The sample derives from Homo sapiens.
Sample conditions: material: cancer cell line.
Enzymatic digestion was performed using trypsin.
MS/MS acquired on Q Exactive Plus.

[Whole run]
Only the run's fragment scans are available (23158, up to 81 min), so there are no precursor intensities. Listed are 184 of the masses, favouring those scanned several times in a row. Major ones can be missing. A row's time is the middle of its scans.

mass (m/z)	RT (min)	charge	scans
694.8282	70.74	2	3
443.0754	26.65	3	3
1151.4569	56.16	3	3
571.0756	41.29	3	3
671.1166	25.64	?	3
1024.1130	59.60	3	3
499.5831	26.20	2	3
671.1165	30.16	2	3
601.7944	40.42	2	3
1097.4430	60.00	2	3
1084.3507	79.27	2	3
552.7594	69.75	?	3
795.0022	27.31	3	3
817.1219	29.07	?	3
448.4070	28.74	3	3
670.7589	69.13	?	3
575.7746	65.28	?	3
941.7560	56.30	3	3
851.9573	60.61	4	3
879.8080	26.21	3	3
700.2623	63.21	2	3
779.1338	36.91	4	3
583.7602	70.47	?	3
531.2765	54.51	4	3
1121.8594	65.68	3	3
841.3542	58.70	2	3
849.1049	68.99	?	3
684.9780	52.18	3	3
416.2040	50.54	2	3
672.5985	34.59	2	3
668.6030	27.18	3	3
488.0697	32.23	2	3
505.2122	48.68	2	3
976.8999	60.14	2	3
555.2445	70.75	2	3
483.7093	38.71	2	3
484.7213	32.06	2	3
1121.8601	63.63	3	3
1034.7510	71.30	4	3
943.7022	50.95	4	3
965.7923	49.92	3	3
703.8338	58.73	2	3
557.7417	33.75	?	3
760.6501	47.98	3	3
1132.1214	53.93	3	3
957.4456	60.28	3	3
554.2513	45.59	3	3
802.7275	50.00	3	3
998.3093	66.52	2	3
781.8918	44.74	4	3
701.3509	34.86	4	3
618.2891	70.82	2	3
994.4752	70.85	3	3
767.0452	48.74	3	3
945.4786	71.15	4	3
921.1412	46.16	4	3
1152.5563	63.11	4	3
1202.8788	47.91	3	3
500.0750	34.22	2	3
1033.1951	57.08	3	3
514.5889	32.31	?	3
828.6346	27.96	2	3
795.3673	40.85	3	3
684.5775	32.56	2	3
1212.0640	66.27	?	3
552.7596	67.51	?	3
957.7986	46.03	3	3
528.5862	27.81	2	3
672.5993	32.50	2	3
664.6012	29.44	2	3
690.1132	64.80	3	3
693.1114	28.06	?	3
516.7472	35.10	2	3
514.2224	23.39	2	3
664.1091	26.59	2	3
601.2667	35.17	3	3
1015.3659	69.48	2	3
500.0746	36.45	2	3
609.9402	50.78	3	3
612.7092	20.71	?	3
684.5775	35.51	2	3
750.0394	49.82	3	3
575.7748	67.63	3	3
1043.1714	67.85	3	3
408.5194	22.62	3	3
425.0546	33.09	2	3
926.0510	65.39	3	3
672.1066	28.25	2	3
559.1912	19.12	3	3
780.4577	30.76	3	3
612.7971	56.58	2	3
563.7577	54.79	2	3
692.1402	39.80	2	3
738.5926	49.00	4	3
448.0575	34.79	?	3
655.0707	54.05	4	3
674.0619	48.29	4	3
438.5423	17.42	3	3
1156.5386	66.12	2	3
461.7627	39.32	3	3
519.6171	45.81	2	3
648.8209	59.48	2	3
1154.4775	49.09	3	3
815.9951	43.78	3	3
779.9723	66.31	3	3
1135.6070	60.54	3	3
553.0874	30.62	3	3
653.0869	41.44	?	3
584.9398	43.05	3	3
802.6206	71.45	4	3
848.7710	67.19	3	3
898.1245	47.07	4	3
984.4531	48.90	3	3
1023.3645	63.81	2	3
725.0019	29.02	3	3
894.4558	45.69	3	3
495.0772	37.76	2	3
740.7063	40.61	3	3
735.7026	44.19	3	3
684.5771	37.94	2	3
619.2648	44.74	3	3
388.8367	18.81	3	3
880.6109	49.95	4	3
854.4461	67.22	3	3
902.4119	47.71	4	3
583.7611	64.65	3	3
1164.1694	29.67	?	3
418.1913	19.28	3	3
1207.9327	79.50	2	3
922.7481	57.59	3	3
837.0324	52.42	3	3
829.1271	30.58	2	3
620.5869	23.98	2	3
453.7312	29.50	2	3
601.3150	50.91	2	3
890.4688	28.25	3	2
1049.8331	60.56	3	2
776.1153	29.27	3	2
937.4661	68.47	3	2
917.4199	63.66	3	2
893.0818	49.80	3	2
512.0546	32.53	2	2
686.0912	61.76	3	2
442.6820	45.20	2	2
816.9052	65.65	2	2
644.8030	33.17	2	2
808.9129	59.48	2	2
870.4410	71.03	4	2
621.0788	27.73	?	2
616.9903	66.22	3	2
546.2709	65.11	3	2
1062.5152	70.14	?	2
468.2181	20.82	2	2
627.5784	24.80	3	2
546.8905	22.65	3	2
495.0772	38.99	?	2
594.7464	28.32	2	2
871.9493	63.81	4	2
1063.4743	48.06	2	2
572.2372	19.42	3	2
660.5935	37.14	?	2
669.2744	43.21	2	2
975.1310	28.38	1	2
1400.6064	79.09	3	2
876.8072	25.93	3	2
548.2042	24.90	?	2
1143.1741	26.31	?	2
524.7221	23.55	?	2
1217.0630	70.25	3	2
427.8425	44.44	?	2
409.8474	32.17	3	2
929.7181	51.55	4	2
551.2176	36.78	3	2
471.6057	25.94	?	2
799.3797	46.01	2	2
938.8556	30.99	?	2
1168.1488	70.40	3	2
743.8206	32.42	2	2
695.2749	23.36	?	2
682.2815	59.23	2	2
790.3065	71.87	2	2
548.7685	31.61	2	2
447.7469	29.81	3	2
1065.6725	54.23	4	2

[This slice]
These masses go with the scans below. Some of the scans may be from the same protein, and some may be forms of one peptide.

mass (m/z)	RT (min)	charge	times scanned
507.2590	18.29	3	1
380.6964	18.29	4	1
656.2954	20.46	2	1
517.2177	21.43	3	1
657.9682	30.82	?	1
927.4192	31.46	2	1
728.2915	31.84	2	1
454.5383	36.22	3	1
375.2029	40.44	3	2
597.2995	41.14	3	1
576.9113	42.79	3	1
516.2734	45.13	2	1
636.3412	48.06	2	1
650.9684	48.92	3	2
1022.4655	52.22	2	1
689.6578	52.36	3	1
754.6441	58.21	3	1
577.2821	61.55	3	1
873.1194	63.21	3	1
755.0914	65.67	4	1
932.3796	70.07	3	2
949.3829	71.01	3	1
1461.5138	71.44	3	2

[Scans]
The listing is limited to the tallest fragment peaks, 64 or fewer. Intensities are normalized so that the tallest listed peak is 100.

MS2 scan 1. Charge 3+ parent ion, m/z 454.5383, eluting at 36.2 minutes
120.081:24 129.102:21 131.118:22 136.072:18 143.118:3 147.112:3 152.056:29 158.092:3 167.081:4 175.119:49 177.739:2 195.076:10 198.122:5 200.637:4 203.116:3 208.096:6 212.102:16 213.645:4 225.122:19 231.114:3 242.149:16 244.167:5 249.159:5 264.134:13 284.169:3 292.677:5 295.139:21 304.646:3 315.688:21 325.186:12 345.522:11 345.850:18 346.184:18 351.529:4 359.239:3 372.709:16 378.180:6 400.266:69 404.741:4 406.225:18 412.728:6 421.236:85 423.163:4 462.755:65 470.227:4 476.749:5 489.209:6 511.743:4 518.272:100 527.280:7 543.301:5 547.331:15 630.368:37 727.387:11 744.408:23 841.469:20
Peak labels: 175.119 y1+; 400.266 y3+; 200.637 y3++; 547.331 y4+; 470.227 y7++; 242.149 b2+; 423.163 b3+; 158.092 y1-NH3+; 630.368 y5-H3PO4+; 315.688 y5-H3PO4++; 744.408 y6-H3PO4+; 372.709 y6-H3PO4++; 841.469 y7-H3PO4+; 421.236 y7-H3PO4++; 511.743 y8-H3PO4++; 225.122 b2-NH3+; 325.186 b3-H3PO4+; 212.102 int. PN; 120.081 F immonium
Peptide: LQT(ph)PNT(ph)FPKR, 99%

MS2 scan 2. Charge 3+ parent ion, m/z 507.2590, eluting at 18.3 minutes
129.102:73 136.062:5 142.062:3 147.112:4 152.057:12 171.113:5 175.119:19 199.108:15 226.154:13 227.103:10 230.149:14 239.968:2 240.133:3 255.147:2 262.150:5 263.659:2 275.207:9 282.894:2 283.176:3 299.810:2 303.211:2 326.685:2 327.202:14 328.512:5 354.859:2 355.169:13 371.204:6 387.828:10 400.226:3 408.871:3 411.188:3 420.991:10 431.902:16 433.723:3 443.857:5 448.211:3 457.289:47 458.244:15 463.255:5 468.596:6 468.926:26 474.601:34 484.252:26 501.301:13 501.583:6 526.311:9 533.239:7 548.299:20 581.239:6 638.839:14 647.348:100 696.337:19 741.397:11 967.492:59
Peak labels: 175.119 y1+; 303.211 y2+; 457.289 y4+; 533.239 y9++; 696.337 y12++; 226.154 b2+; 327.202 b3+; 526.311 y5-H3PO4+; 263.659 y5-H3PO4++; 741.397 y7-H3PO4+; 371.204 y7-H3PO4++; 411.188 y7-H2O++; 967.492 y9-H3PO4+; 484.252 y9-H3PO4++; 548.299 y10-H3PO4++; 647.348 y12-H3PO4++; 474.601 parent-H3PO4+++; 501.583 parent-NH3+++; 171.113 int. PT-CO; 199.108 int. PT; 227.103 int. PE; 230.149 int. TK; 283.176 int. PGK
Peptide: KPTKPESQS(ph)PGKR, 99%

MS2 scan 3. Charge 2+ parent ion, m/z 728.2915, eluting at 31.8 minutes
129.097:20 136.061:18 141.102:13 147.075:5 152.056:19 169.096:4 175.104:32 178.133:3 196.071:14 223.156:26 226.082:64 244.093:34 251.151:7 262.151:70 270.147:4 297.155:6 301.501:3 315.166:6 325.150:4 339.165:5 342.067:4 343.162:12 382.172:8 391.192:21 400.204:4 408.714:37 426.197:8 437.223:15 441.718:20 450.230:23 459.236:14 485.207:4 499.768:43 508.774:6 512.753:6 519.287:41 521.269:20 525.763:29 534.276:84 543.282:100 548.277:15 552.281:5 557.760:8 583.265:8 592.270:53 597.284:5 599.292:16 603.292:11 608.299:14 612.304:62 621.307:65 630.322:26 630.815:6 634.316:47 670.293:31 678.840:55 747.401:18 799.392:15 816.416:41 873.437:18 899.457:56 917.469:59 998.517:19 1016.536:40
Peak labels: 262.151 y2+; 391.192 y3+; 519.287 y4+; 634.316 y5+; 747.401 y6+; 557.760 y9++; 342.067 b3+; 816.416 y7-H3PO4+; 408.714 y7-H3PO4++; 917.469 y8-H3PO4+; 459.236 y8-H3PO4++; 1016.536 y9-H3PO4+; 508.774 y9-H3PO4++; 592.270 y10-H3PO4++; 244.093 b3-H3PO4+; 343.162 b4-H3PO4+; 147.075 a2+
Peptide: SSS(ph)VTS(ph)IDKESR, 85% or S(ph)SSVTS(ph)IDKESR, 10%

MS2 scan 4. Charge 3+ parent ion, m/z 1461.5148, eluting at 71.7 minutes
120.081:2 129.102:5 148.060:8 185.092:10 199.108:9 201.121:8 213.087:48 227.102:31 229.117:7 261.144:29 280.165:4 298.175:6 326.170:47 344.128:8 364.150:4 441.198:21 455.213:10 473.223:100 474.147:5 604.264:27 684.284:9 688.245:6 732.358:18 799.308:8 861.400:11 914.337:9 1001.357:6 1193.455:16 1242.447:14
Peak labels: 148.060 y1+; 261.144 y2+; 473.223 y4+; 604.264 y5+; 732.358 y6+; 861.400 y7+; 364.150 b3+; 1001.357 b8+; 455.213 y4-H2O+; 1242.447 y22-H3PO4++; 185.092 int. PD-CO; 199.108 int. PE-CO; 201.121 int. DL-CO; 213.087 int. PD; 227.102 int. PE; 229.117 int. DL; 326.170 int. DLP; 344.128 int. MPD; 441.198 int. PEVD; 120.081 F immonium
Peptide: FSEMMNNM(ox)GGDEDVDLPEVDGADDDS(ph)QDS(ph)DDEKMPDLE, 20% or FSEMM(ox)NNMGGDEDVDLPEVDGADDDS(ph)QDS(ph)DDEKMPDLE, 20% or FSEM(ox)MNNMGGDEDVDLPEVDGADDDS(ph)QDS(ph)DDEKMPDLE, 15%

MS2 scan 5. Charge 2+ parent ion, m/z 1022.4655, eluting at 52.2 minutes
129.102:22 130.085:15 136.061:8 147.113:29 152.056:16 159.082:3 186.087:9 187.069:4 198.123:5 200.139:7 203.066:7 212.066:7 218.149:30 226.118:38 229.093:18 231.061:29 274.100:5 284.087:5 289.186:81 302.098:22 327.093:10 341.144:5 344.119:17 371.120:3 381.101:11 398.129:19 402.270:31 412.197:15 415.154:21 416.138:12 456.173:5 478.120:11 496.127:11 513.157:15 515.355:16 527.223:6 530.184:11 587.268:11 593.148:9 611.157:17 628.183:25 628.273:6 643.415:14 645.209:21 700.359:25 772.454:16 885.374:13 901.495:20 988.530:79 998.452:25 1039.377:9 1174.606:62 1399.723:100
Peak labels: 147.113 y1+; 218.149 y2+; 289.186 y3+; 402.270 y4+; 515.355 y5+; 643.415 y6+; 772.454 y7+; 901.495 y8+; 988.530 y9+; 1174.606 y10+; 1399.723 y12+; 700.359 y12++; 231.061 b2+; 302.098 b3+; 416.138 b4+; 530.184 b5+; 645.209 b6+; 129.102 y1-H2O+; 130.085 y1-NH3+; 200.139 y2-H2O+; 284.087 b3-H2O+; 398.129 b4-H2O+; 513.157 b5-NH3+; 628.183 b6-NH3+; 1039.377 b9-NH3+; 203.066 a2+; 274.100 a3+; 186.087 int. AN; 187.069 int. DA; 198.123 int. PQ-CO; 226.118 int. PQ; 229.093 int. NN; 341.144 int. DPQ; 344.119 int. NND; 412.197 int. PQW; 415.154 int. DANN; 527.223 int. DPQW; 628.273 int. PQWSE
Peptide: DDANNDPQWSEEQLIAAK, 99%

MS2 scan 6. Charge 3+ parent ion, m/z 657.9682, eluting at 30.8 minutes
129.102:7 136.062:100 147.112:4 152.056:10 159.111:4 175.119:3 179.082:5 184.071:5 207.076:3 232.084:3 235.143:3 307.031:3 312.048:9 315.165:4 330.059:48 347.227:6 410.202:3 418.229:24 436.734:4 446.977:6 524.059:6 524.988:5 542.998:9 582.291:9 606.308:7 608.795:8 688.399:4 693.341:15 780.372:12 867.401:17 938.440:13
Peak labels: 147.112 y1+; 418.229 y4+; 606.308 y6+; 693.341 y7+; 780.372 y8+; 867.401 y9+; 938.440 y10+; 315.165 b3+; 129.102 y1-H2O+; 582.291 b6-H3PO4+
Peptide: KDAPTS(ph)PASVASSSSTPSSK, 65% or KDAPT(ph)SPASVASSSSTPSSK, 10% or KDAPTSPAS(ph)VASSSSTPSSK, 10%

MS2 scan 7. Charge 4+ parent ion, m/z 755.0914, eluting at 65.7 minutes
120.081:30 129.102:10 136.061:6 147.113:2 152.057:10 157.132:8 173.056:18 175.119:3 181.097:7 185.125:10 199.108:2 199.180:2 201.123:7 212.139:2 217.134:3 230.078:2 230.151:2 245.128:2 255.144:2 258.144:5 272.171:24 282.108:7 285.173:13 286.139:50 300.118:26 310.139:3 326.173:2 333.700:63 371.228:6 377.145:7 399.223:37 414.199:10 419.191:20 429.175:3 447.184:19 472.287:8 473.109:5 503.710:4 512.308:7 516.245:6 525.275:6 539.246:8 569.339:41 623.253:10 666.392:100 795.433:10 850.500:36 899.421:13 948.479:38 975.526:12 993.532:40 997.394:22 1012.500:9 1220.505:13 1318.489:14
Peak labels: 175.119 y1+; 272.171 y2+; 472.287 y4+; 569.339 y5+; 285.173 y5++; 666.392 y6+; 333.700 y6++; 795.433 y7+; 993.532 y9+; 230.151 b2+; 1318.489 b11+; 255.144 y2-NH3+; 975.526 y9-H2O+; 948.479 y17-H2O++; 212.139 b2-H2O+; 503.710 b9-H3PO4++; 1220.505 b11-H3PO4+; 181.097 int. PT-H2O; 199.108 int. PT; 201.123 int. SL; 217.134 int. FP-CO; 245.128 int. FP; 282.108 int. PSD-H2O; 300.118 int. PSD; 447.184 int. FPSD; 120.081 F immonium
Peptide: KTS(ph)FDQDSDVDIFPSDFPTEPPSLPR, 60% or KTSFDQDS(ph)DVDIFPSDFPTEPPSLPR, 20% or KT(ph)SFDQDSDVDIFPSDFPTEPPSLPR, 10%

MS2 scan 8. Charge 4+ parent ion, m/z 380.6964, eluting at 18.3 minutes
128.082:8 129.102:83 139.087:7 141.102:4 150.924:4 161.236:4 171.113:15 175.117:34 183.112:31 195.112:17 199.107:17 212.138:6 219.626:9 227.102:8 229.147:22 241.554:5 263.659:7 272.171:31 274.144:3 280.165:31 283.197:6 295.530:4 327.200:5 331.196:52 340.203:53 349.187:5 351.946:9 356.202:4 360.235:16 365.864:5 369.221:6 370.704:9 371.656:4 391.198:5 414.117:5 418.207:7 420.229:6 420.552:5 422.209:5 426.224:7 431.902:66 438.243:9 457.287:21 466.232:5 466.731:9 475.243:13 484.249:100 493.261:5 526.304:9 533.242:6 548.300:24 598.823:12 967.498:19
The same neutral mass as scan 2, in a different charge state and at about the same time. Shared peaks include scan 2's b3+, y1+, y4+ and y9++.
Peak labels: 175.117 y1+; 360.235 y3+; 457.287 y4+; 229.147 y4++; 533.242 y9++; 327.200 b3+; 526.304 y5-H3PO4+; 263.659 y5-H3PO4++; 967.498 y9-H3PO4+; 484.249 y9-H3PO4++; 548.300 y10-H3PO4++; 598.823 y11-H3PO4++; 356.202 parent-H3PO4++++
Peptide: KPTKPESQS(ph)PGKR, 95%

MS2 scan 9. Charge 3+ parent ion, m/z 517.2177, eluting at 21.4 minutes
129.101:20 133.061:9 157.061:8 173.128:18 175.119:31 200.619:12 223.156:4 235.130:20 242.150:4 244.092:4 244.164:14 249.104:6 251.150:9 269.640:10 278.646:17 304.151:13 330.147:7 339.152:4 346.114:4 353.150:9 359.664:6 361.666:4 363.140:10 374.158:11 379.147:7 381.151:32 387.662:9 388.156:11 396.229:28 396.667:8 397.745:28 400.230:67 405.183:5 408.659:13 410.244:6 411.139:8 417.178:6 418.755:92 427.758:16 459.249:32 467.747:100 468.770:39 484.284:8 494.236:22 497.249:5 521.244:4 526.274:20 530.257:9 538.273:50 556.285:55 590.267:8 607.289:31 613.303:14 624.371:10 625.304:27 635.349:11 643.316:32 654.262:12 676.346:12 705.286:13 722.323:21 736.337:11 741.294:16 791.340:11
Peak labels: 175.119 y1+; 400.230 y3+; 200.619 y3++; 654.262 y5+; 741.294 y6+; 244.092 b2+; 381.151 b3+; 494.236 b4+; 722.323 b6+; 361.666 b6++; 405.183 b7++; 235.130 y4-H3PO4++; 556.285 y5-H3PO4+; 278.646 y5-H3PO4++; 643.316 y6-H3PO4+; 363.140 b3-H2O+; 590.267 b5-H2O+; 353.150 b6-NH3++; 791.340 b7-H2O+; 396.667 b7-NH3++
Peptide: DQHLNNSSSS(ph)PQR, 98%

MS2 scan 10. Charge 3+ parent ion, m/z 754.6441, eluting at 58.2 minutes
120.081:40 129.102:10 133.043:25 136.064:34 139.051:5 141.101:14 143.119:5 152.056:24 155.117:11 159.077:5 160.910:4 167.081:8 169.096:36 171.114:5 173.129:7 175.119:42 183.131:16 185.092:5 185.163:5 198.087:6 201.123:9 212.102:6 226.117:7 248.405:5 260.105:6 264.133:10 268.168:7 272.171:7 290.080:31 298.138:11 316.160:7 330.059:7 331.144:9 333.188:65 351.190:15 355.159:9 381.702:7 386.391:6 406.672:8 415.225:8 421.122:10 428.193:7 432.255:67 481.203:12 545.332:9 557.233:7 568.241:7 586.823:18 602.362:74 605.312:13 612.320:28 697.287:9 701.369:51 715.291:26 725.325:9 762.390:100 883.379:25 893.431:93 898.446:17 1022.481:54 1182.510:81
Peak labels: 175.119 y1+; 333.188 y3+; 432.255 y4+; 602.362 y6+; 762.390 y7+; 381.702 y7++; 893.431 y8+; 1022.481 y9+; 1182.510 y10+; 201.123 b2+; 316.160 y3-NH3+; 415.225 y4-NH3+; 298.138 b3-H2O+; 355.159 b4-H2O+; 715.291 b8-H3PO4+; 883.379 b10-H3PO4+; 173.129 a2+; 141.101 int. PA-CO; 143.119 int. AV-CO; 159.077 int. GT; 169.096 int. PA; 171.114 int. AV; 260.105 int. VC(cam); 268.168 int. PAV; 290.080 int. C(cam)E; 331.144 int. AVC(cam); 421.122 int. C(cam)EM; 428.193 int. PAVC(cam); 133.043 C(cam) immonium
Peptide: SLDGSGS(ph)EPAVC(cam)EMC(cam)GIVGTR, 50% or SLDGS(ph)GSEPAVC(cam)EMC(cam)GIVGTR, 30% or S(ph)LDGSGSEPAVC(cam)EMC(cam)GIVGTR, 20%

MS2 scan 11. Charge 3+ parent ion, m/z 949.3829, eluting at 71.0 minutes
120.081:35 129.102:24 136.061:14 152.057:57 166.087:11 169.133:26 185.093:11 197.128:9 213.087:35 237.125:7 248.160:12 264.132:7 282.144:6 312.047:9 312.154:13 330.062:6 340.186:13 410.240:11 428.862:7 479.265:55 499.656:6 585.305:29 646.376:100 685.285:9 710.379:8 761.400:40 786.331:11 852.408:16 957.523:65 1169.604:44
Peak labels: 248.160 y2+; 646.376 y6+; 761.400 y7+; 957.523 y9+; 479.265 y9++; 1169.604 y11+; 585.305 y11++; 129.102 y1-H2O+; 169.133 int. PV-CO; 185.093 int. PD-CO; 197.128 int. PV; 213.087 int. PD; 312.154 int. DPV; 120.081 F immonium
Peptide: QFDEES(ph)LESFS(ph)SMPDPVDPTTVTK, 15% or QFDEES(ph)LES(ph)FSSMPDPVDPTTVTK, 15% or QFDEES(ph)LESFSS(ph)MPDPVDPTTVTK, 10% or QFDEESLES(ph)FS(ph)SMPDPVDPTTVTK, 10%

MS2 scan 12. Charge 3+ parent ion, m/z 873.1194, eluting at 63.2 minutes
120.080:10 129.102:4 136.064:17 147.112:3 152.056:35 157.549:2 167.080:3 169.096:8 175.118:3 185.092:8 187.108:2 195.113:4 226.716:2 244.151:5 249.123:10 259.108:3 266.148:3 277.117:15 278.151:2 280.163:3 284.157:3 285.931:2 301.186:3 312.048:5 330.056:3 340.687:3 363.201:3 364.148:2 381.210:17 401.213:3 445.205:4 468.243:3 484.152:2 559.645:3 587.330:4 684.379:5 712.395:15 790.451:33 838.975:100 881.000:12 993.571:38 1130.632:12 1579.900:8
Peak labels: 175.118 y1+; 401.213 y3+; 712.395 y6+; 993.571 y9+; 1130.632 y10+; 1579.900 y15+; 790.451 y15++; 838.975 y16++; 277.117 b2+; 881.000 y17-NH3++; 259.108 b2-H2O+; 445.205 b4-H3PO4+; 249.123 a2+; 167.080 int. PS-H2O; 169.096 int. PA; 185.092 int. PS; 195.113 int. PP; 266.148 int. PPA; 363.201 int. PPPA; 587.330 int. PPAIAH; 120.080 F immonium
Peptide: EFVS(ph)PSLTPPPAIAHPALPTIPER, 70% or EFVSPSLT(ph)PPPAIAHPALPTIPER, 10% or EFVSPS(ph)LTPPPAIAHPALPTIPER, 5%

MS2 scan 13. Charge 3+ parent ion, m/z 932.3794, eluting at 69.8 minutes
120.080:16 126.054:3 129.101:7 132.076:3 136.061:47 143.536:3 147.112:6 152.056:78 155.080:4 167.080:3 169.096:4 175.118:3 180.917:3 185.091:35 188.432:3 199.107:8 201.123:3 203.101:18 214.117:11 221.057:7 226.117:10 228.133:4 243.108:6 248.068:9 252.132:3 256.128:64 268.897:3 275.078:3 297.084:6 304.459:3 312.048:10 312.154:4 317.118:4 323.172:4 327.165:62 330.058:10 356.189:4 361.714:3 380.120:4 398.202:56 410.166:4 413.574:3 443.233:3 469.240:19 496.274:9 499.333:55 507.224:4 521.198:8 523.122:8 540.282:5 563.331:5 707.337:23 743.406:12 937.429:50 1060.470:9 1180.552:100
Peak labels: 147.112 y1+; 499.333 y4+; 743.406 y6+; 185.091 b2+; 256.128 b3+; 327.165 b4+; 398.202 b5+; 469.240 b6+; 540.282 b7+; 129.101 y1-H2O+; 167.080 b2-H2O+; 228.133 a3+; 214.117 int. AAA; 312.154 int. DPV; 120.080 F immonium
Peptide: (ac)-AAAAAAAGDS(ph)DSWDADAFS(ph)VEDPVRK, 50% or (ac)-AAAAAAAGDSDS(ph)WDADAFS(ph)VEDPVRK, 35%

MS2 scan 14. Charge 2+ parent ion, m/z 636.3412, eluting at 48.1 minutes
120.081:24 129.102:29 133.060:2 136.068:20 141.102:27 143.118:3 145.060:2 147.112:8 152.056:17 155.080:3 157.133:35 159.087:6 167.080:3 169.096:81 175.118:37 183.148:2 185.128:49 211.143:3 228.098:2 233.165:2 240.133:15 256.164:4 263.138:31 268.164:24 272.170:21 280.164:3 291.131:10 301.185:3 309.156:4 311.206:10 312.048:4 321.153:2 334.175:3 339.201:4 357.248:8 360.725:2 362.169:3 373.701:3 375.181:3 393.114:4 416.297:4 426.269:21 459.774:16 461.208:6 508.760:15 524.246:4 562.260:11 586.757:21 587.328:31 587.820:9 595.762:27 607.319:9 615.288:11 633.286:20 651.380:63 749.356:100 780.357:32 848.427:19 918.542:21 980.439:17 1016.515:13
Peak labels: 147.112 y1+; 357.248 y3+; 524.246 y4+; 749.356 y6+; 375.181 y6++; 848.427 y7+; 1016.515 y9+; 508.760 y9++; 185.128 b2+; 256.164 b3+; 129.102 y1-H2O+; 426.269 y4-H3PO4+; 651.380 y6-H3PO4+; 918.542 y9-H3PO4+; 459.774 y9-H3PO4++; 157.133 a2+; 240.133 int. APA; 268.164 int. PAV; 339.201 int. APAV; 393.114 int. PQS(ph)
Peptide: ALAPAVPQS(ph)PLK, 99%

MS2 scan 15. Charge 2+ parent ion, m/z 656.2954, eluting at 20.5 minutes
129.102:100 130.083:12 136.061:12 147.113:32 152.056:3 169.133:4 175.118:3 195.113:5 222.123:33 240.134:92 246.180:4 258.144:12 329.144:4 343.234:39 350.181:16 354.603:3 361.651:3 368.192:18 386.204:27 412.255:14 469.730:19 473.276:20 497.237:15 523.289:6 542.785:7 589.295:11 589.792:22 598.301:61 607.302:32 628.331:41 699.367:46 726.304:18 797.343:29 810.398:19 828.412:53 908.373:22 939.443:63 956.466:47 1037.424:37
Peak labels: 147.113 y1+; 246.180 y2+; 343.234 y3+; 726.304 y6+; 797.343 y7+; 258.144 b2+; 386.204 b3+; 129.102 y1-H2O+; 412.255 y4-H3PO4+; 628.331 y6-H3PO4+; 699.367 y7-H3PO4+; 828.412 y8-H3PO4+; 908.373 y8-H2O+; 956.466 y9-H3PO4+; 1037.424 y9-NH3+; 542.785 y10-H3PO4++; 240.134 b2-H2O+; 368.192 b3-H2O+; 497.237 b4-H2O+; 607.302 parent-H3PO4++; 329.144 int. QEA
Peptide: EKQEASES(ph)PVK, 98%

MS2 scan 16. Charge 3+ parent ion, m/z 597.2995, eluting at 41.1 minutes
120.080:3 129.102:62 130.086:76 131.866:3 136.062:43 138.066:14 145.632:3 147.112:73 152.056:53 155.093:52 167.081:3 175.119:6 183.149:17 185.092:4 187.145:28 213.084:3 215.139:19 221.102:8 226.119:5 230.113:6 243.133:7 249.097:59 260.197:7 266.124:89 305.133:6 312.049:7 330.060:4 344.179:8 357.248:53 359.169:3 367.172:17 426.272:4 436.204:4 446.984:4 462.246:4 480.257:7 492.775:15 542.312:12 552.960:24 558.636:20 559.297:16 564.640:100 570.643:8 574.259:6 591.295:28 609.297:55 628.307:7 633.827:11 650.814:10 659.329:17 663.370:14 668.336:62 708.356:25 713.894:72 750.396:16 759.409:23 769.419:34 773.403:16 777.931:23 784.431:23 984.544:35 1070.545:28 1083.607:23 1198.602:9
Peak labels: 147.112 y1+; 260.197 y2+; 357.248 y3+; 591.295 y10++; 266.124 b2+; 367.172 b3+; 480.257 b4+; 609.297 b5+; 633.827 b11++; 129.102 y1-H2O+; 130.086 y1-NH3+; 426.272 y4-H3PO4+; 784.431 y7-H3PO4+; 984.544 y9-H3PO4+; 492.775 y9-H3PO4++; 1083.607 y10-H3PO4+; 542.312 y10-H3PO4++; 663.370 y12-H3PO4++; 713.894 y13-H3PO4++; 777.931 y14-H3PO4++; 249.097 b2-NH3+; 462.246 b4-H2O+; 668.336 b12-H3PO4++; 773.403 b14-H3PO4++; 564.640 parent-H3PO4+++; 187.145 int. TL-CO; 215.139 int. TL; 230.113 int. QT; 243.133 int. LE; 344.179 int. TLE; 359.169 int. SRD
Peptide: HQTLEVSLSRDS(ph)PLK, 98%

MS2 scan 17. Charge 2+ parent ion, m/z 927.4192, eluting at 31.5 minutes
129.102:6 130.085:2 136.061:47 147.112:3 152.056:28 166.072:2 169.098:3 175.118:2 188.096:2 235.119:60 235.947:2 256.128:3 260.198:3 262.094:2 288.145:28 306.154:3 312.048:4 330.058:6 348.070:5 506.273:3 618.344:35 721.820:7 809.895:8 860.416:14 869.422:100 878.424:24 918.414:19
Peak labels: 147.112 y1+; 260.198 y2+; 618.344 y6+; 235.119 b2+; 306.154 b3+; 506.273 b5+; 129.102 y1-H2O+; 130.085 y1-NH3+; 809.895 y18-H3PO4++; 288.145 b3-H2O+; 878.424 parent-H3PO4++; 918.414 parent-H2O++; 169.098 int. PA; 256.128 int. PAS
Peptide: HPASLTSSGSSGS(ph)PSSSIK, 50% or HPASLTSSGSS(ph)GSPSSSIK, 10% or HPASLTSSGS(ph)SGSPSSSIK, 10% or HPASLTSS(ph)GSSGSPSSSIK, 5%

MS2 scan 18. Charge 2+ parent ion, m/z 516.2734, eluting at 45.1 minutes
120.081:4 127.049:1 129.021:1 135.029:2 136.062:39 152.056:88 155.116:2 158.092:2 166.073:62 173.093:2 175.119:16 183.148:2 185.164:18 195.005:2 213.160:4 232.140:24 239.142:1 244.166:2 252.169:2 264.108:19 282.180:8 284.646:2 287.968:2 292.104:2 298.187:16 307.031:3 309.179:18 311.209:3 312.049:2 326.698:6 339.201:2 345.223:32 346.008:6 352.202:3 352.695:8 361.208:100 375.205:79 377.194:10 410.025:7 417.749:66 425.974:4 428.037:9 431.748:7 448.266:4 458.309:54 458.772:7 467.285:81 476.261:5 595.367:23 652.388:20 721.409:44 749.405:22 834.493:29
Peak labels: 175.119 y1+; 232.140 y2+; 345.223 y3+; 458.309 y4+; 595.367 y5+; 298.187 y5++; 652.388 y6+; 326.698 y6++; 213.160 b2+; 158.092 y1-NH3+; 721.409 y7-H3PO4+; 361.208 y7-H3PO4++; 834.493 y8-H3PO4+; 417.749 y8-H3PO4++; 282.180 b3-H3PO4+; 339.201 b4-H3PO4+; 476.261 b5-H3PO4+; 185.164 a2+; 467.285 parent-H3PO4++
Peptide: VLS(ph)GHLLGR, 99%

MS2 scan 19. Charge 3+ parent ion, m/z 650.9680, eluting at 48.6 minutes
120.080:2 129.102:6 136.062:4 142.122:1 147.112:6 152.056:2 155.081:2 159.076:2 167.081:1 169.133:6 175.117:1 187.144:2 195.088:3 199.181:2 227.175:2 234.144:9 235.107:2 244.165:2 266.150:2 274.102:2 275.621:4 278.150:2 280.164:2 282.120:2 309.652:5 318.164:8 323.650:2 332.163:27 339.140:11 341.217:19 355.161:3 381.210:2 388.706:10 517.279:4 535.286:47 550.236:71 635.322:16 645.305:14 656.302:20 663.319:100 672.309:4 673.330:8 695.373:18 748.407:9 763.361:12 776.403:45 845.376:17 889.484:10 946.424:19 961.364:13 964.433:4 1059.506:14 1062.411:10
Peak labels: 147.112 y1+; 234.144 y2+; 381.210 y3+; 535.286 y5+; 961.364 y9+; 1062.411 y10+; 195.088 b2+; 282.120 b3+; 339.140 b4+; 550.236 b6+; 275.621 b6++; 663.319 b7+; 332.163 b7++; 776.403 b8+; 388.706 b8++; 889.484 b9+; 129.102 y1-H2O+; 517.279 y5-H2O+; 964.433 y10-H3PO4+; 323.650 b7-NH3++; 635.322 a7+; 748.407 a8+; 155.081 int. GP; 159.076 int. TG; 199.181 int. II-CO; 227.175 int. II; 235.107 int. FS; 274.102 int. TGD; 341.217 int. NII; 120.080 F immonium
Peptide: HGSGPNIILTGDSS(ph)PGFSK, 70% or HGSGPNIILTGDS(ph)SPGFSK, 30%

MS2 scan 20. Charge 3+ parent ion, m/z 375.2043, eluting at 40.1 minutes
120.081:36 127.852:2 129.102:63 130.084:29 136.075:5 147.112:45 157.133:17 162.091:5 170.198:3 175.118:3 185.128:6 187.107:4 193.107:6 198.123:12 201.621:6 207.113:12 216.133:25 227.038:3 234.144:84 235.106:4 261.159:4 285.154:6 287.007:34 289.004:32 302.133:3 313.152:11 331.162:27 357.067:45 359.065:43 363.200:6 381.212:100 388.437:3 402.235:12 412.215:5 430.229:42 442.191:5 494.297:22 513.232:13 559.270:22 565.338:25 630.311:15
Peak labels: 147.112 y1+; 234.144 y2+; 381.212 y3+; 494.297 y4+; 565.338 y5+; 216.133 b2+; 331.162 b3+; 430.229 b4+; 559.270 b5+; 630.311 b6+; 129.102 y1-H2O+; 130.084 y1-NH3+; 363.200 y3-H2O+; 198.123 b2-H2O+; 313.152 b3-H2O+; 412.215 b4-H2O+; 402.235 a4+; 157.133 int. AI-CO; 185.128 int. AI; 207.113 int. FS-CO; 235.106 int. FS; 261.159 int. IF; 302.133 int. SDV; 120.081 F immonium
Peptide: KSDVEAIFSK, 99%

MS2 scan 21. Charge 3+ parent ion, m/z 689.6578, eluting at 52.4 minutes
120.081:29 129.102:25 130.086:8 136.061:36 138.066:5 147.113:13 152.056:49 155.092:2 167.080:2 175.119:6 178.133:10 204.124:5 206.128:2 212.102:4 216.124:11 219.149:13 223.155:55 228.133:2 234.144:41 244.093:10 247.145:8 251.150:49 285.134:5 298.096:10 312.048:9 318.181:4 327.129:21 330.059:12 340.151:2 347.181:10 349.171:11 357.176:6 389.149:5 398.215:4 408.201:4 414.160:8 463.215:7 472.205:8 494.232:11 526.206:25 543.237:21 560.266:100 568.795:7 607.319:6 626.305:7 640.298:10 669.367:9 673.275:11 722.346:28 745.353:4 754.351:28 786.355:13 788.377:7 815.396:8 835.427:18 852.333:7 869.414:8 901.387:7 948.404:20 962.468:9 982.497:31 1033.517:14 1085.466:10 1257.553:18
Peak labels: 147.113 y1+; 234.144 y2+; 349.171 y3+; 463.215 y4+; 560.266 y5+; 788.377 y7+; 948.404 y8+; 1085.466 y9+; 543.237 y9++; 251.150 b2+; 494.232 b4+; 607.319 b5+; 722.346 b6+; 835.427 b7+; 982.497 b8+; 640.298 b10++; 754.351 b12++; 129.102 y1-H2O+; 130.086 y1-NH3+; 347.181 b3-H2O+; 745.353 b12-H2O++; 223.155 a2+; 212.102 int. PN; 228.133 int. LN; 244.093 int. NE; 285.134 int. FH; 298.096 int. HC(cam); 327.129 int. DPN; 357.176 int. LNE; 389.149 int. C(cam)ID; 398.215 int. LFH; 414.160 int. PNDS; 472.205 int. NEID; 526.206 int. HC(cam)ID; 120.081 F immonium
Peptide: HLNEIDLFHC(cam)IDPNDSK, 99%

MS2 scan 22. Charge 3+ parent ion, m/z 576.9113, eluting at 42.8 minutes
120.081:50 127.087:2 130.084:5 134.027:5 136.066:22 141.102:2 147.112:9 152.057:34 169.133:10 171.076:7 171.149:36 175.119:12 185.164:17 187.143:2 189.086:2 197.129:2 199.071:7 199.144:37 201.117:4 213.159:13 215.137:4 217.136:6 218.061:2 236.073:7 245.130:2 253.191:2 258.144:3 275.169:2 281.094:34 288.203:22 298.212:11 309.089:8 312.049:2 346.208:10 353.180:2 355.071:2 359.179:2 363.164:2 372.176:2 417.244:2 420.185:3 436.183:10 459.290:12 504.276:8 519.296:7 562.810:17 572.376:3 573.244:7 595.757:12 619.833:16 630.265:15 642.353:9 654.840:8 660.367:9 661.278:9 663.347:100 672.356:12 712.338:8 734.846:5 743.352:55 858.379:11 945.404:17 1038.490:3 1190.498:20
Peak labels: 147.112 y1+; 436.183 y3+; 573.244 y4+; 630.265 y5+; 743.352 y6+; 372.176 y6++; 858.379 y7+; 945.404 y8+; 199.144 b2+; 130.084 y1-NH3+; 258.144 y2-H2O+; 171.149 a2+
Peptide: VVLM(ox)GS(ph)TSDLGHC(cam)EK, 70% or VVLM(ox)GST(ph)SDLGHC(cam)EK, 20%

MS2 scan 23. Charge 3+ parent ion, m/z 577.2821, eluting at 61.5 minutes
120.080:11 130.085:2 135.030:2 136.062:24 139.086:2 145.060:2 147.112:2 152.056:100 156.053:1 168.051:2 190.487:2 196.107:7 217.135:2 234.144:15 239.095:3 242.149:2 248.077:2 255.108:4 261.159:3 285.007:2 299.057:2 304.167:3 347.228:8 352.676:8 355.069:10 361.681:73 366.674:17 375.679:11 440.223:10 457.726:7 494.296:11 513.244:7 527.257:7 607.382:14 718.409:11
Peak labels: 147.112 y1+; 234.144 y2+; 347.228 y3+; 494.296 y4+; 607.382 y5+; 440.223 b4+; 527.257 b5+; 130.085 y1-NH3+; 718.409 y6-NH3+; 255.108 b2-NH3+; 375.679 b8-H3PO4++; 513.244 b10-H3PO4++; 120.080 F immonium
Peptide: DRPASGS(ph)PFQLFLSK, 98%

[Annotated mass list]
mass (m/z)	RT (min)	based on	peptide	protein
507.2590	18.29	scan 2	KPTKPESQS(ph)PGKR	BCORL1
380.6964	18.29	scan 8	KPTKPESQS(ph)PGKR	BCORL1
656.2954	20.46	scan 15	EKQEASES(ph)PVK	FOXK2
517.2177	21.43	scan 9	DQHLNNSSSS(ph)PQR	PCM1
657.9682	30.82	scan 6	KDAPTS(ph)PASVASSSSTPSSK (site uncertain)	TLE3
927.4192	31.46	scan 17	HPASLTSSGSSGS(ph)PSSSIK (uncertain)	TANC1, if the peptide is right
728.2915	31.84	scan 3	SSS(ph)VTS(ph)IDKESR (site uncertain)	STXBP5
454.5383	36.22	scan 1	LQT(ph)PNT(ph)FPKR	NOLC1
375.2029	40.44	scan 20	KSDVEAIFSK	HNRNPC (or a close relative)
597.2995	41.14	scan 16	HQTLEVSLSRDS(ph)PLK	NFATC2IP
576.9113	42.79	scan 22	VVLM(ox)GS(ph)TSDLGHC(cam)EK (site uncertain)	PAICS
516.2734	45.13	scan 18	VLS(ph)GHLLGR	AGPS
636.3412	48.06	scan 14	ALAPAVPQS(ph)PLK	HJURP
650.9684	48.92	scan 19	HGSGPNIILTGDSS(ph)PGFSK (site uncertain)	CRTC2
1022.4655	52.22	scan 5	DDANNDPQWSEEQLIAAK	PAICS
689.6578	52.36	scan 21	HLNEIDLFHC(cam)IDPNDSK	PTGES3
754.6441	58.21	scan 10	SLDGSGS(ph)EPAVC(cam)EMC(cam)GIVGTR (site uncertain)	L3MBTL2
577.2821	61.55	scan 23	DRPASGS(ph)PFQLFLSK	UHRF1
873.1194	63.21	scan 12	EFVS(ph)PSLTPPPAIAHPALPTIPER (site uncertain)	URI1
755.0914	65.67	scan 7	KTS(ph)FDQDSDVDIFPSDFPTEPPSLPR (site uncertain)	TOP2B
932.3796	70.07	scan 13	(ac)-AAAAAAAGDS(ph)DSWDADAFS(ph)VEDPVRK (site uncertain)	EIF3J
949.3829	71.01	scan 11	QFDEES(ph)LESFS(ph)SMPDPVDPTTVTK (only a guess)	PCM1, if the peptide is right
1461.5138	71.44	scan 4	FSEMMNNM(ox)GGDEDVDLPEVDGADDDS(ph)QDS(ph)DDEKMPDLE (only a guess)	PTGES3, if the peptide is right

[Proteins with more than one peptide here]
- Scans 5 and 22: 2 peptides of Bifunctional phosphoribosylaminoimidazole carboxylase/phosphoribosylaminoimidazole succinocarboxamide synthetase (PAICS, P22234). These scans cover residues 132-149 and 269-283 of its 425 residues.